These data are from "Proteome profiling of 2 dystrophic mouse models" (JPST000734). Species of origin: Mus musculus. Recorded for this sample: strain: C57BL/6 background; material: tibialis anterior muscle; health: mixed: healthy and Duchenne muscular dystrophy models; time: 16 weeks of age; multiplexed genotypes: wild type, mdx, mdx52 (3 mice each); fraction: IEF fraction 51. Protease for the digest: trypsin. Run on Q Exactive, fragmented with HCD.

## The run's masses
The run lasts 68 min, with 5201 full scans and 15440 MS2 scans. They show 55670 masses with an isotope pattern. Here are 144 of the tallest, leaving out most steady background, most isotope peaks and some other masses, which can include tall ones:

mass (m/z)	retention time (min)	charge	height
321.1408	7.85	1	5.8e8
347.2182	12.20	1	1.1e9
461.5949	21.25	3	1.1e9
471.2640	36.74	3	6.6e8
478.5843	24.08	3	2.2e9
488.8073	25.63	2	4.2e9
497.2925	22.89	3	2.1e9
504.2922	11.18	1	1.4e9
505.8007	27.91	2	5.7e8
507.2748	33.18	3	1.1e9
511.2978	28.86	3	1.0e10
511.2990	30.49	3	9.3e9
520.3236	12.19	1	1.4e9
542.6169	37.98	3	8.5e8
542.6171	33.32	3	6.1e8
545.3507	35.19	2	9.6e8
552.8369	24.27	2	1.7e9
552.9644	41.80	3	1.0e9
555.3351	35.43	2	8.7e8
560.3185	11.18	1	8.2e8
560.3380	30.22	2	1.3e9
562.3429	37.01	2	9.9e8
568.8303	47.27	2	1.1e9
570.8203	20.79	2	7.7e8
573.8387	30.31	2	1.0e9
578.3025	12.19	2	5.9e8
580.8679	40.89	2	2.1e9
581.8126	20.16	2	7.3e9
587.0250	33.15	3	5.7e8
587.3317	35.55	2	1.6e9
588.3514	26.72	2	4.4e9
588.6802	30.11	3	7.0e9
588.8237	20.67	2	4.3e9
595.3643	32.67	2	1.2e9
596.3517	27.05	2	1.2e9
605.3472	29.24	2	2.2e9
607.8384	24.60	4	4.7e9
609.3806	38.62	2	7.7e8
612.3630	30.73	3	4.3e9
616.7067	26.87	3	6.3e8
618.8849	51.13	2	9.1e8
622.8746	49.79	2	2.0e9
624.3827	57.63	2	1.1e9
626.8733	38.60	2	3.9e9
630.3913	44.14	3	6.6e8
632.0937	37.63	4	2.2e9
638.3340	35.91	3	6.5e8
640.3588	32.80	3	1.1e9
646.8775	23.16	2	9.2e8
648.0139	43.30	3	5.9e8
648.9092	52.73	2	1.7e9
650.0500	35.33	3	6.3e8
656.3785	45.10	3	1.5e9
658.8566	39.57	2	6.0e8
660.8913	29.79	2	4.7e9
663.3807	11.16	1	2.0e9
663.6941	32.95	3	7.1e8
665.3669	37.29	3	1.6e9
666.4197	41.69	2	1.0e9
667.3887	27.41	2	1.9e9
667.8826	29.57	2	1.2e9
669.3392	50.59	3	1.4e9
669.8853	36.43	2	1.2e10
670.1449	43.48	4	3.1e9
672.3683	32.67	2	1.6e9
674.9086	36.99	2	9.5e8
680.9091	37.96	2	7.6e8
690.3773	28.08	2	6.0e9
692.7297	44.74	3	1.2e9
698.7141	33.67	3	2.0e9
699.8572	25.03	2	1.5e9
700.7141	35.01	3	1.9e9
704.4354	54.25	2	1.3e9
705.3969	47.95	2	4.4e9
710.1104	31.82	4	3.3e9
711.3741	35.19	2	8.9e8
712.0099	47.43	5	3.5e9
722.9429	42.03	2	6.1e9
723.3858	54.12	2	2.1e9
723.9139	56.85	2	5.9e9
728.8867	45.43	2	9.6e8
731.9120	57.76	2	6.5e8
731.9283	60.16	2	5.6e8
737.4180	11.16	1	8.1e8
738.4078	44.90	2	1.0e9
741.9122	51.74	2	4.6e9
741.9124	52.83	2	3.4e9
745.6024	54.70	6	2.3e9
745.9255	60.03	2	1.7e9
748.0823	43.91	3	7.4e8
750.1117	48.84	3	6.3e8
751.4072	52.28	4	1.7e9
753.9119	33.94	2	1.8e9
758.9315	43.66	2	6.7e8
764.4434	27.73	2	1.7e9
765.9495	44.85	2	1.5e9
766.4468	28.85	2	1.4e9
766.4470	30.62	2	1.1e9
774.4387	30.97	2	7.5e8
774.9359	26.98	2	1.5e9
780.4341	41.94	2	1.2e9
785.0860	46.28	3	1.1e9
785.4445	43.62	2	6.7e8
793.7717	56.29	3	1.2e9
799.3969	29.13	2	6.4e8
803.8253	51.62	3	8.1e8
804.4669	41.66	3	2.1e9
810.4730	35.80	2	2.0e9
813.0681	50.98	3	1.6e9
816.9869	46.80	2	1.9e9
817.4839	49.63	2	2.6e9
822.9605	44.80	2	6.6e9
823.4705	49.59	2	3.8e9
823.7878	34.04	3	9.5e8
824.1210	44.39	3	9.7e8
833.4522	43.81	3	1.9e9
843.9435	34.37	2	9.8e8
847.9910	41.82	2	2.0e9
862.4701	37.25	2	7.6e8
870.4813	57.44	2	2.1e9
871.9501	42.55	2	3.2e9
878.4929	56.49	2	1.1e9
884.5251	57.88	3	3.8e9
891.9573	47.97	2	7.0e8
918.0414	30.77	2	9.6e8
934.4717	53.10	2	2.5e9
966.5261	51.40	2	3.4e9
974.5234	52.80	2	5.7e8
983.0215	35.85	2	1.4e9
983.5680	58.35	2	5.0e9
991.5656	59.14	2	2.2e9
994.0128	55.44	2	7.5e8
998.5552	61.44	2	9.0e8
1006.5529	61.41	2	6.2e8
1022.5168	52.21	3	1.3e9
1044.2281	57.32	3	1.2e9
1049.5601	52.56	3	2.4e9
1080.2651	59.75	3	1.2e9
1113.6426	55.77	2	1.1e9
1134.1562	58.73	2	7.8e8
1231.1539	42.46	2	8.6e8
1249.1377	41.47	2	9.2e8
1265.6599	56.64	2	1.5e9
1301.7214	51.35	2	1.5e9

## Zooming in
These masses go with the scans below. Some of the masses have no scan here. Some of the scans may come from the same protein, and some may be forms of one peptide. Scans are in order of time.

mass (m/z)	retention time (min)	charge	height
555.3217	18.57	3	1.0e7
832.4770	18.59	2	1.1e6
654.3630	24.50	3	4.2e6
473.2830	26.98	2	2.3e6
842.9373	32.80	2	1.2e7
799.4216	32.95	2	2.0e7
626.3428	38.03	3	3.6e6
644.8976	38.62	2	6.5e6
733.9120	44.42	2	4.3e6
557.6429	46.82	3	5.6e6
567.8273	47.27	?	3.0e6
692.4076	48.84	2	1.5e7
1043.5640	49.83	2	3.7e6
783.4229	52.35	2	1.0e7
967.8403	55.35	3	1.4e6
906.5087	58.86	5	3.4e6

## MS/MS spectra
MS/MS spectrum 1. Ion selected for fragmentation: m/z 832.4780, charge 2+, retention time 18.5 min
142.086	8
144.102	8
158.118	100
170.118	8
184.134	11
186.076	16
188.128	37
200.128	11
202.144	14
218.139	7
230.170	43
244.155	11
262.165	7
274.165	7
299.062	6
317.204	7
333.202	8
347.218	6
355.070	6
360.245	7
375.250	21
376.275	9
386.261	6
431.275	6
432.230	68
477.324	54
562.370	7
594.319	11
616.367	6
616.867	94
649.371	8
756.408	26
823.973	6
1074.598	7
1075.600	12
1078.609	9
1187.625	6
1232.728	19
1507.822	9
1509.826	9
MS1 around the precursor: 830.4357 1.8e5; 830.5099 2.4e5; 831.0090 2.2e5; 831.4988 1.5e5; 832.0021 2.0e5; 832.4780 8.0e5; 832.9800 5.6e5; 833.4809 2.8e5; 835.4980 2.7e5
Fragment ions:
  616.867 y7²⁺
  432.230 b2
  477.324 y2
  230.170 cleaved tag
  756.408 internal PK(tmt)EGD
  1232.728 y7
  594.319 b7²⁺
  376.275 y1
  649.371 y4
  317.204 b1
  1187.625 b7
Proposed peptide: (tmt)-SDPK(tmt)EGDTK(tmt)
Chance of being right: 95%
Source protein: Proteasomal ubiquitin receptor ADRM1 (Adrm1, Q9JKV1)

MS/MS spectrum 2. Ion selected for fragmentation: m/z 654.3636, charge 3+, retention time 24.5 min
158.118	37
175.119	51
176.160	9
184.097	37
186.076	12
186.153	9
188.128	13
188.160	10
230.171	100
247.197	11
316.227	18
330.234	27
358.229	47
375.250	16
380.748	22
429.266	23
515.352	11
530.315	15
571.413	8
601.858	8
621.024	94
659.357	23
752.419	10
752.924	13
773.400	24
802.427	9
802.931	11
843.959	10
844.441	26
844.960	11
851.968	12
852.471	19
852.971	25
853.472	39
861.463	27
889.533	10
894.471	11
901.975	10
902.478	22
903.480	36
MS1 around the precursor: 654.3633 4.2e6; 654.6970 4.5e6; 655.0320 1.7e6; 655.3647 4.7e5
Fragment ions:
  230.171 cleaved tag
  175.119 y1
  358.229 b1
  330.234 a1
  844.441 b6
  773.400 b5
  429.266 b2
  659.357 b4
  380.748 y4²⁺
  316.227 y3²⁺
  530.315 b3
  802.931 y11²⁺ iso1
  515.352 y2-NH3
  889.533 y5
  802.427 y11²⁺
Proposed peptide: (tmt)-QATENAK(succ)EEVK(tmt)R
Chance of being right: 90%
Source protein: Elongation factor 1-gamma (Eef1g, Q9D8N0)

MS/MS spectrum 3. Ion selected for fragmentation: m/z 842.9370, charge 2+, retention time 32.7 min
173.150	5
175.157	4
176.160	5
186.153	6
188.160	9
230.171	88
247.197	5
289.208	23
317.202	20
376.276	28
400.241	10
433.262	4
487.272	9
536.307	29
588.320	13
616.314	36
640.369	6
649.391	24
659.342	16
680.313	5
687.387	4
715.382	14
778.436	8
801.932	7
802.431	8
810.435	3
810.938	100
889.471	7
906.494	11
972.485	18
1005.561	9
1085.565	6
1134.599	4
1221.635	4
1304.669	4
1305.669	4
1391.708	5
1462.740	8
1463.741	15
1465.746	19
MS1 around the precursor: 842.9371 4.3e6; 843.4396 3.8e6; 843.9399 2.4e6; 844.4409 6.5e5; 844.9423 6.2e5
Fragment ions:
  810.938 prec-CH4SO²⁺
  230.171 cleaved tag
  616.314 b4-CH4SO
  536.307 y2
  376.276 y1
  649.391 y3
  289.208 a1
  317.202 b1
  972.485 b7-CH4SO
  715.382 b5-CH4SO
  906.494 y5
  400.241 b2-CH4SO
  1005.561 y6
  487.272 b3-CH4SO
  778.436 y4
  889.471 y5-NH3
  1085.565 b8-CH4SO
  680.313 b4
  1305.669 y9-CH4SO iso1
  1221.635 y8
  1134.599 y7
  1304.669 y9-CH4SO
Proposed peptide: (tmt)-SM(ox)SEVQELC(cam)K(tmt)
Chance of being right: 99%
Source protein: Troponin I, fast skeletal muscle (Tnni2, P13412)

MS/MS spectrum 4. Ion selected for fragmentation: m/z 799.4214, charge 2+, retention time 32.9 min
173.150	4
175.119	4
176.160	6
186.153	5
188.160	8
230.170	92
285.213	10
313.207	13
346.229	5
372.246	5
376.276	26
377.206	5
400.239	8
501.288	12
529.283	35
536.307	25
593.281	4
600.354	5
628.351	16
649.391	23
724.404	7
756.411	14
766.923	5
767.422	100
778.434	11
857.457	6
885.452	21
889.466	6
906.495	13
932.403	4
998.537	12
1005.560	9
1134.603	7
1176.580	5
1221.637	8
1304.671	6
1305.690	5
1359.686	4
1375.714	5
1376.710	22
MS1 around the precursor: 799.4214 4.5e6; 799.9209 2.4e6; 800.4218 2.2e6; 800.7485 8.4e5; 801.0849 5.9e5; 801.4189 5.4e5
Against scan 3, this peptide measures about 87.03 Da lighter. Recurring here: that scan's y1, y2, y3, y4, y5, y6, y7 and y8. Moved by the same mass: scan 3's b4 to 593.281 (b3 here).
Fragment ions:
  767.422 prec-CH4SO²⁺
  230.170 cleaved tag
  529.283 b3-CH4SO
  376.276 y1
  536.307 y2
  649.391 y3
  885.452 b6-CH4SO
  628.351 b4-CH4SO
  756.411 b5-CH4SO
  906.495 y5
  998.537 b7-CH4SO
  778.434 y4
  1005.560 y6
  1221.637 y8
  400.239 b2-CH4SO
  1134.603 y7
  889.466 y5-NH3
  377.206 b1
  593.281 b3
Proposed peptide: (tmt)-M(ox)SEVQELC(cam)K(tmt)
Chance of being right: 99%
Source protein: Troponin I, fast skeletal muscle (Tnni2, P13412)

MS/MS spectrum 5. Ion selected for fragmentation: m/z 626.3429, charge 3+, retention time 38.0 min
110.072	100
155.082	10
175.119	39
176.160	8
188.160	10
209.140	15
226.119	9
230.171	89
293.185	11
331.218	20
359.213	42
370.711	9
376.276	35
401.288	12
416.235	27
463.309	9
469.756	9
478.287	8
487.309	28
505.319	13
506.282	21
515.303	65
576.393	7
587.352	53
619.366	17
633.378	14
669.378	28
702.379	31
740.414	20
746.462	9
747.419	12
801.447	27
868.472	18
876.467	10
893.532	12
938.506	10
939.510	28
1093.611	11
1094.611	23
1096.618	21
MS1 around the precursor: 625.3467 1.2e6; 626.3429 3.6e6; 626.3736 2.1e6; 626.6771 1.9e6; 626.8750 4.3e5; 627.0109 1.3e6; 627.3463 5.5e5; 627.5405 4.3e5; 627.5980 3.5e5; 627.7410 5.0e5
Fragment ions:
  110.072 imm H
  230.171 cleaved tag
  515.303 b3
  587.352 y5
  359.213 b1
  175.119 y1
  702.379 y6
  669.378 b5
  939.510 b9
  487.309 a3
  801.447 y7
  416.235 b2
  331.218 a1
  740.414 b6
  868.472 b8
  401.288 y3
  938.506 y8
  155.082 internal PG
  226.119 internal PGA
  469.756 y8²⁺
Proposed peptide: (tmt)-EGVPGAAGAHVDGELLR
Chance of being right: 99%
Source protein: GRIP1-associated protein 1 (Gripap1, Q8VD04)

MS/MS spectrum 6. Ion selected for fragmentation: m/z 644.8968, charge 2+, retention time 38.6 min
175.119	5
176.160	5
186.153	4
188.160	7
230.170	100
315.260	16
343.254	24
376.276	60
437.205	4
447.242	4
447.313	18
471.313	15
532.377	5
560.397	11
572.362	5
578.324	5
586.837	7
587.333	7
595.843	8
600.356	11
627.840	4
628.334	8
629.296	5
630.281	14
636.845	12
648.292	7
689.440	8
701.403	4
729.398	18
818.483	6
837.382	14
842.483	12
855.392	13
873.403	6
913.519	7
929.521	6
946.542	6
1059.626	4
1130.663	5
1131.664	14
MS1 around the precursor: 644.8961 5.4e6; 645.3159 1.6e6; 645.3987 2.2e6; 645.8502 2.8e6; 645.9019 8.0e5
Fragment ions:
  230.170 cleaved tag
  376.276 y1
  343.254 b1
  729.398 b4
  447.313 y2
  315.260 a1
  471.313 b2
  842.483 b5
  600.356 b3
  560.397 y3
  689.440 y4
  913.519 b6
  929.521 y6-NH3
  818.483 y5
  946.542 y6
  572.362 a3
  701.403 a4
Proposed peptide: (tmt)-LQEELAK(tmt)
Chance of being right: 85%
Runners-up: (tmt)-IQEELAK(tmt) (confidence 5%); (tmt)-LQEEIAK(tmt) (confidence 5%)
Source protein: GRIP1-associated protein 1 (Gripap1, Q8VD04) (or a close relative)

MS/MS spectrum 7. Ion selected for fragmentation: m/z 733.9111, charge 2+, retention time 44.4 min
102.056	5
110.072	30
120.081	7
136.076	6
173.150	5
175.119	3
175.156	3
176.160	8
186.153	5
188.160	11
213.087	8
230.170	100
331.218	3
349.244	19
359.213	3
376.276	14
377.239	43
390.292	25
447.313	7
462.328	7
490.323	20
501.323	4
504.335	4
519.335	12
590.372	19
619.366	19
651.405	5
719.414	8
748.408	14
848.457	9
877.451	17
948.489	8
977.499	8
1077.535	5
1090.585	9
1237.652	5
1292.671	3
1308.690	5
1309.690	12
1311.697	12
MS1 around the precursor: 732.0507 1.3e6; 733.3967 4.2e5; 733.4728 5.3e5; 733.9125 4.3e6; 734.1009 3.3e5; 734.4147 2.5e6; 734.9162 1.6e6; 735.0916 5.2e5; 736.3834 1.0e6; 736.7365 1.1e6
Fragment ions:
  230.170 cleaved tag
  377.239 b1
  490.323 b2
  349.244 a1
  590.372 y3
  619.366 b3
  877.451 b5
  748.408 b4
  376.276 y1
  519.335 y2
  848.457 y5
  1090.585 y7
  719.414 y4
  948.489 b6
  977.499 y6
  462.328 a2
  120.081 imm F
  102.056 imm E
  501.323 y2-H2O
Proposed peptide: (tmt)-FLEEEAE(me)K(tmt)
Chance of being right: 90%
Source protein: Plectin (Plec, Q9QXS1)

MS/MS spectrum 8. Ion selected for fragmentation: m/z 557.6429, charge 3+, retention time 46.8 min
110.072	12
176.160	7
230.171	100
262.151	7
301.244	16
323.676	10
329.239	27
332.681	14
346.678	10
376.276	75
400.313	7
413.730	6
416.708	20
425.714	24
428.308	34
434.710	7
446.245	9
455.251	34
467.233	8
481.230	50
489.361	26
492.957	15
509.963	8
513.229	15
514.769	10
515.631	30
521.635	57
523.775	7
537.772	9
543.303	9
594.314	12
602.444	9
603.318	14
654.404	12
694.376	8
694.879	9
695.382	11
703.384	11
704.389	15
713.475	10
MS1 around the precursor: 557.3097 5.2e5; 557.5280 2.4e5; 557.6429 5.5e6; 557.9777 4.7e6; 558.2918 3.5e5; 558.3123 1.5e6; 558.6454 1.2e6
Fragment ions: nothing assigned
Proposed peptide: no peptide assigned

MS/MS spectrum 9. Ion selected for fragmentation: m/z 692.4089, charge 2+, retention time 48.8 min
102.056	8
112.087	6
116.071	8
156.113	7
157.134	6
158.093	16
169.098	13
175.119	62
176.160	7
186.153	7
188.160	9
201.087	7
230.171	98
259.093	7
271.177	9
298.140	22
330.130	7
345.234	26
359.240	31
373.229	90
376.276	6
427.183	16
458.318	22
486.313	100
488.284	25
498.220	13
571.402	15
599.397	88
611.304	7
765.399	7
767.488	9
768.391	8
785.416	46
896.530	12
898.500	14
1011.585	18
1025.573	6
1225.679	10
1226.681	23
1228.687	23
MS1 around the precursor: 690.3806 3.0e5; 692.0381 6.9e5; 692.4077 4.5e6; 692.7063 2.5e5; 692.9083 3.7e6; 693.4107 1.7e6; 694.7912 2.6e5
Fragment ions:
  486.313 b2
  230.171 cleaved tag
  373.229 b1
  599.397 b3
  175.119 y1
  785.416 y7
  359.240 y3
  345.234 a1
  488.284 y4
  458.318 a2
  298.140 internal PAE
  1011.585 y9
  427.183 internal PAEE
  158.093 y1-NH3
  571.402 a3
  898.500 y8
  498.220 internal PAEEA
  169.098 internal PA
  896.530 b6
  271.177 y2-NH3
  767.488 b5
  102.056 imm E
  768.391 y7-NH3
  259.093 internal EE
  330.130 internal AEE
  611.304 internal PAEEAL
  201.087 internal AE
  112.087 imm R-NH3
  1025.573 b7
Proposed peptide: (tmt)-E(me)LIPAEEALR
Chance of being right: 90%
Source protein: Plectin (Plec, Q9QXS1)

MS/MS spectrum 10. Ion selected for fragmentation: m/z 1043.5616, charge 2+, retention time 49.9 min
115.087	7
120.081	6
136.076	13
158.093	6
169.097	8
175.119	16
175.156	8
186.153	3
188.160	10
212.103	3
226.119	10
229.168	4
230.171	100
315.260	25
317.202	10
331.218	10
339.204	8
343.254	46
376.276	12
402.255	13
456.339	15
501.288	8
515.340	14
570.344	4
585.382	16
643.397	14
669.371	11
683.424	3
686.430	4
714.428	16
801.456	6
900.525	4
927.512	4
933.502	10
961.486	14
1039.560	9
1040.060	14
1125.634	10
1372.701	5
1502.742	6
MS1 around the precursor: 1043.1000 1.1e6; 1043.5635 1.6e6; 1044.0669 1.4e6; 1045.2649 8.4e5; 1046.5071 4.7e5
Fragment ions:
  230.171 cleaved tag
  343.254 b1
  315.260 a1
  585.382 b3
  714.428 b4
  175.119 y1
  456.339 b2
  961.486 b6
  1125.634 y10
  339.204 internal PQL
  801.456 b5
  158.093 y1-NH3
  1372.701 y12
  686.430 a4
  900.525 y8
Proposed peptide: (tmt)-LIEESC(cam)PQLANSVQIR
Chance of being right: 99%
Source protein: Anaphase-promoting complex subunit 5 (Anapc5, Q8BTZ4)

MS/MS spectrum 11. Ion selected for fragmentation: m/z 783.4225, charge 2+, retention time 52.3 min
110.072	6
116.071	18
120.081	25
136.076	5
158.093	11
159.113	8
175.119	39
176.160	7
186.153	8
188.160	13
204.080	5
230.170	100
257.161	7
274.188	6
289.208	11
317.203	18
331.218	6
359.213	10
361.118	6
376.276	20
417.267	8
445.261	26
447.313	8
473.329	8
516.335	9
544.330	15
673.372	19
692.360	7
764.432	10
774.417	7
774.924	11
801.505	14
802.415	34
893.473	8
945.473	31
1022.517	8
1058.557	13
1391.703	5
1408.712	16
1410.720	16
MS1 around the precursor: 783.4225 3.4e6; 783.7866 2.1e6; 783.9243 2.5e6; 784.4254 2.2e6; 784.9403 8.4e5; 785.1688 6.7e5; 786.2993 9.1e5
Fragment ions:
  230.170 cleaved tag
  175.119 y1
  802.415 b5
  945.473 b6
  445.261 b2
  120.081 imm F
  673.372 b4
  317.203 b1
  544.330 b3
  1058.557 b7
  289.208 a1
  774.924 prec-H2O²⁺ iso1
  158.093 y1-NH3
  764.432 y6
  516.335 a3
  893.473 y7
  417.267 a2
  1022.517 y8
  774.417 prec-H2O²⁺
  257.161 y2-NH3
  274.188 y2
Proposed peptide: (tmt)-SQVEEE(me)LFSVR
Chance of being right: 90%
Source protein: Plectin (Plec, Q9QXS1)

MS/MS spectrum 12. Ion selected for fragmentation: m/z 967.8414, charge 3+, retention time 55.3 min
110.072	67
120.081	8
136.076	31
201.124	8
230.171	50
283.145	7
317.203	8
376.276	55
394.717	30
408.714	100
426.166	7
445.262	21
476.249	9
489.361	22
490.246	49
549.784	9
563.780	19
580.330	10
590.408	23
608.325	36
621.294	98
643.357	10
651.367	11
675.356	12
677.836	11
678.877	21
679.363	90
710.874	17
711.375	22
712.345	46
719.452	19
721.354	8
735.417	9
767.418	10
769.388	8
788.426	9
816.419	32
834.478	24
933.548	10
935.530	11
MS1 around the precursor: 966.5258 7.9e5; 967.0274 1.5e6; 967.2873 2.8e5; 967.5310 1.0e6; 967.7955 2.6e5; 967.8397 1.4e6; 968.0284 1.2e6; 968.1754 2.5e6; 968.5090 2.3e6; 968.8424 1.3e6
Fragment ions:
  408.714 b5²⁺
  621.294 b8²⁺
  679.363 b4
  110.072 imm H
  376.276 y1
  230.171 cleaved tag
  490.246 b6²⁺
  712.345 b10-H2O²⁺
  608.325 b3
  816.419 b5
  136.076 imm Y
  834.478 y5
  590.408 y3
  489.361 y2
  445.262 b2
  719.452 y4
  563.780 b7²⁺
  677.836 b9²⁺
  651.367 a4
  933.548 y6
  580.330 a3
  788.426 a5
  721.354 b10²⁺
  120.081 imm F
  769.388 b11-NH3²⁺
  317.203 b1
  201.124 internal LS
  426.166 internal YFD
Proposed peptide: (tmt)-SQYAHYFDLSLVNNSVDETLK(tmt)
Chance of being right: 99%
Source protein: 55 kDa erythrocyte membrane protein (Mpp1, P70290)

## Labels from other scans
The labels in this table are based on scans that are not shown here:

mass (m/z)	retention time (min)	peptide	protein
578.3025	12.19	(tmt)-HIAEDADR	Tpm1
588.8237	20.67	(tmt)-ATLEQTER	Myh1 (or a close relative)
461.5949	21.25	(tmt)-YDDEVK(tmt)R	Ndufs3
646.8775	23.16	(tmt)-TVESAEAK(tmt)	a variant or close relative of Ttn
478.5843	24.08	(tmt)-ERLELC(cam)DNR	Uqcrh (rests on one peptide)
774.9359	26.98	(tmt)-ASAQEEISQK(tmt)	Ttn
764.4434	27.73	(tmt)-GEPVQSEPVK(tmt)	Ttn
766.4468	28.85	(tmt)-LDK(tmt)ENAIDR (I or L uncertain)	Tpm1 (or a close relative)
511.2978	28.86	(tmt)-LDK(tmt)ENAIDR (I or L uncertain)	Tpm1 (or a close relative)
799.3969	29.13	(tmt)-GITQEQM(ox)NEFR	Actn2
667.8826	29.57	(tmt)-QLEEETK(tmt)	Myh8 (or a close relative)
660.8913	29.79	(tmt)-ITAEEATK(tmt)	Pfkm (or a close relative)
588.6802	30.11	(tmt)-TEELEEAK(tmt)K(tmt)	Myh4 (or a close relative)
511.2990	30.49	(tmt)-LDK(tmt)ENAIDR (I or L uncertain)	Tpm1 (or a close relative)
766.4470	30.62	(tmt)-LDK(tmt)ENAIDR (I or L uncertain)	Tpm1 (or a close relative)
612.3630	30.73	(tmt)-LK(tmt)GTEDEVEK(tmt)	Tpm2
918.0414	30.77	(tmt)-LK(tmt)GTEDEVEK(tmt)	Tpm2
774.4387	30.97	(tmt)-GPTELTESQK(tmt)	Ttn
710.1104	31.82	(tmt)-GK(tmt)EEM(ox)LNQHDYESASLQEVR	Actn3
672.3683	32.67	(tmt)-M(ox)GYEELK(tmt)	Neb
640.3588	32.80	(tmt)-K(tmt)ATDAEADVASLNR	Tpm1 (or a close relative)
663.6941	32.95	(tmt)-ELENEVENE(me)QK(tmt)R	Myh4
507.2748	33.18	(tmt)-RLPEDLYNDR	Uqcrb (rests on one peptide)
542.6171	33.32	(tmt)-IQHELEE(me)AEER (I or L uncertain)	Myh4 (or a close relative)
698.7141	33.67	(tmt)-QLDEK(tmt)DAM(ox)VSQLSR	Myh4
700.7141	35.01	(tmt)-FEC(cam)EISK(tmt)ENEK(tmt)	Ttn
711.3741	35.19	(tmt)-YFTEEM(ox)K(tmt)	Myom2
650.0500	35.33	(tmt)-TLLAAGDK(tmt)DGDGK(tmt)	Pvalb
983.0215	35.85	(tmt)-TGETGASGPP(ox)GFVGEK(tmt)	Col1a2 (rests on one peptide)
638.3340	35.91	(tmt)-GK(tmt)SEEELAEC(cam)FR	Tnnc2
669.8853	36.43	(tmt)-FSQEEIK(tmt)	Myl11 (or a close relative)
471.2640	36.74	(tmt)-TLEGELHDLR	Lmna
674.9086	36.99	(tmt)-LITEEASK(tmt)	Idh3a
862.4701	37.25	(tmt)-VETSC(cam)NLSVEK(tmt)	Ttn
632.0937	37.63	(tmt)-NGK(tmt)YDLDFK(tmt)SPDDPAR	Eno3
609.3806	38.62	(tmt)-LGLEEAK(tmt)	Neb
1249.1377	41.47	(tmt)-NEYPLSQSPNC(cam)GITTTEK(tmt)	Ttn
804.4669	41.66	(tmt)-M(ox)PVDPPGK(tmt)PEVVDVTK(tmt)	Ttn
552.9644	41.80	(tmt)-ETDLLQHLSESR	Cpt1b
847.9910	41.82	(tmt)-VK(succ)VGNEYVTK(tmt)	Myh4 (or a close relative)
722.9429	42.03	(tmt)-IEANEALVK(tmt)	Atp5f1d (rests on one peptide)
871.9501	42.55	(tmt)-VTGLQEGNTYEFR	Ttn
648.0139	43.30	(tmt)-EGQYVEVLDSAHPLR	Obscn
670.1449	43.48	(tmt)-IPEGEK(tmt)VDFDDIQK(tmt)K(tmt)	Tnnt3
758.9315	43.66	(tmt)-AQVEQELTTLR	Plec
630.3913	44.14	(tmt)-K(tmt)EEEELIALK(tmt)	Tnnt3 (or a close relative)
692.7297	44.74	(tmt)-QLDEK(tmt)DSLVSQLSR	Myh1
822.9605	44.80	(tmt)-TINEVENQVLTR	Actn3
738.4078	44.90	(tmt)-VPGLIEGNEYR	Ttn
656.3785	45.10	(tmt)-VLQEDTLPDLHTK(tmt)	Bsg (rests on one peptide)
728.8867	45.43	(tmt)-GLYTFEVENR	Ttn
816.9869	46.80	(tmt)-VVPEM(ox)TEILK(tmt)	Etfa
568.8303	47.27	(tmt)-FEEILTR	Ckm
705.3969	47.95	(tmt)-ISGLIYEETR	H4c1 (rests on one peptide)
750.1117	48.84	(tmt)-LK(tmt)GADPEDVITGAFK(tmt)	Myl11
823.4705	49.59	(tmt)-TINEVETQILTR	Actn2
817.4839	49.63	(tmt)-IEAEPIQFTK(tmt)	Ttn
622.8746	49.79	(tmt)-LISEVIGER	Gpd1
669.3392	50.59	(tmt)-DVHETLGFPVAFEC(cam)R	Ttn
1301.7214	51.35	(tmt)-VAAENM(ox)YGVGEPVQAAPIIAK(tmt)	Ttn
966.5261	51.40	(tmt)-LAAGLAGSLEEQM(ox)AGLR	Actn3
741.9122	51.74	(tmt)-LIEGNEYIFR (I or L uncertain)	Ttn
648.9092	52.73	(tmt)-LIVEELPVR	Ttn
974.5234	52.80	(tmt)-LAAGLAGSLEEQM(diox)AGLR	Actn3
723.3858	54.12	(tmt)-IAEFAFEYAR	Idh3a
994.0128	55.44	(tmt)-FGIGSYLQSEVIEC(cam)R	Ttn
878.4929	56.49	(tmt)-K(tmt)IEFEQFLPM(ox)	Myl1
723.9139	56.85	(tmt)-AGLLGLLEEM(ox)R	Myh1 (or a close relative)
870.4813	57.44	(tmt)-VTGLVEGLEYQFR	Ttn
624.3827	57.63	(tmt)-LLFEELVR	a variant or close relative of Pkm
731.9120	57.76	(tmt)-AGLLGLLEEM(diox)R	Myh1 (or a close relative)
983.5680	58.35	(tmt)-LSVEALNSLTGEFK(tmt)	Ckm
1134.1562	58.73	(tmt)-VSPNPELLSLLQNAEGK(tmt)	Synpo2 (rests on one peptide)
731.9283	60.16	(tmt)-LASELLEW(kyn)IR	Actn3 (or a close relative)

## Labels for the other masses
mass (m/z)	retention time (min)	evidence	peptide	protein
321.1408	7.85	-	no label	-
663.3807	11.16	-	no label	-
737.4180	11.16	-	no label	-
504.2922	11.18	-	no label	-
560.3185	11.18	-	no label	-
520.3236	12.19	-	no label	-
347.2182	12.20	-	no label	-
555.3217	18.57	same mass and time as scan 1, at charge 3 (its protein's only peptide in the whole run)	(tmt)-SDPK(tmt)EGDTK(tmt)	Adrm1 (rests on one peptide)
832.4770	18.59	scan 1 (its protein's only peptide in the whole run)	(tmt)-SDPK(tmt)EGDTK(tmt)	Adrm1 (rests on one peptide)
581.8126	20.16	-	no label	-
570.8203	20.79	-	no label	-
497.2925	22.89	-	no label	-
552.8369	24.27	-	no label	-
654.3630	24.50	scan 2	(tmt)-QATENAK(succ)EEVK(tmt)R	Eef1g
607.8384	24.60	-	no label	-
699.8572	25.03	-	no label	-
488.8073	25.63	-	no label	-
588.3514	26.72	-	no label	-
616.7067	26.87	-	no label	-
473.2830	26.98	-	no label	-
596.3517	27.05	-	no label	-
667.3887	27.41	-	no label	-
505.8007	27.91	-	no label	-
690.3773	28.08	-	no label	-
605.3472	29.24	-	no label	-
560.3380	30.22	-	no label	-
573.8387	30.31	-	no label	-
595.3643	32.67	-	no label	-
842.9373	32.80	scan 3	(tmt)-SM(ox)SEVQELC(cam)K(tmt)	Tnni2
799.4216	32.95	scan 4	(tmt)-M(ox)SEVQELC(cam)K(tmt)	Tnni2
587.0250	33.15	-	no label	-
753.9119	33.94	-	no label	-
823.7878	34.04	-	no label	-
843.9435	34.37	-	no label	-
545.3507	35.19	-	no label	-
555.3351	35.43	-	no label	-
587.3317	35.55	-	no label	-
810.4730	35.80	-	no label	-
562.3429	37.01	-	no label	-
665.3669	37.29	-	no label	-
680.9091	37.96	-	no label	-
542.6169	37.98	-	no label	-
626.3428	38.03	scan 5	(tmt)-EGVPGAAGAHVDGELLR	Gripap1
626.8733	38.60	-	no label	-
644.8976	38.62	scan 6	(tmt)-LQEELAK(tmt)	Gripap1 (or a close relative)
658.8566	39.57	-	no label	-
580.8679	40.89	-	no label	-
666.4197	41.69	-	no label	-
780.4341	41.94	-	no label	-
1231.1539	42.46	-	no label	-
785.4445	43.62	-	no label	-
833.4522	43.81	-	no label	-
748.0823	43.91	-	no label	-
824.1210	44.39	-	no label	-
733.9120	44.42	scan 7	(tmt)-FLEEEAE(me)K(tmt)	Plec
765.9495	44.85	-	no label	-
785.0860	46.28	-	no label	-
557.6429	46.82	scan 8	no label	-
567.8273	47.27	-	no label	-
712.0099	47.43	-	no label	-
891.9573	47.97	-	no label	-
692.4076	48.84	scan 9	(tmt)-E(me)LIPAEEALR	Plec
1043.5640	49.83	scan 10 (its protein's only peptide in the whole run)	(tmt)-LIEESC(cam)PQLANSVQIR	Anapc5 (rests on one peptide)
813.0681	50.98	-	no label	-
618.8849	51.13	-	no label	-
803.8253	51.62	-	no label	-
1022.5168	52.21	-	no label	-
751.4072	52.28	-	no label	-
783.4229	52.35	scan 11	(tmt)-SQVEEE(me)LFSVR	Plec
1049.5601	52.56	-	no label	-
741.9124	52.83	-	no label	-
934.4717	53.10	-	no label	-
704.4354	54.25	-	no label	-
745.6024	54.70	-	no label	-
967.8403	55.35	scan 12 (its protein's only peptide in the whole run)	(tmt)-SQYAHYFDLSLVNNSVDETLK(tmt)	Mpp1 (rests on one peptide)
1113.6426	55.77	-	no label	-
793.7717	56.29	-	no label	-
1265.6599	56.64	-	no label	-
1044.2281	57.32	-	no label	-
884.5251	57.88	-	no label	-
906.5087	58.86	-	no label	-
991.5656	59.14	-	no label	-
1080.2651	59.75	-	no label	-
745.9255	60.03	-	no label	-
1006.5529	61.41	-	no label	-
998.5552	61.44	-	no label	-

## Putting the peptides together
- Scans 3 and 4: 2 peptides of Troponin I, fast skeletal muscle (Tnni2, P13412). These scans cover residues 57-66 of its 182 residues.
- Scans 5 and 6: 2 peptides of GRIP1-associated protein 1 (Gripap1, Q8VD04). These scans cover residues 119-135 and 220-226 of its 806 residues. 1 of the peptides could also come from a close relative.
- Scans 7, 9 and 11: 3 peptides of Plectin (Plec, Q9QXS1). These scans cover residues 2369-2379, 2410-2417 and 3933-3942 of its 4691 residues.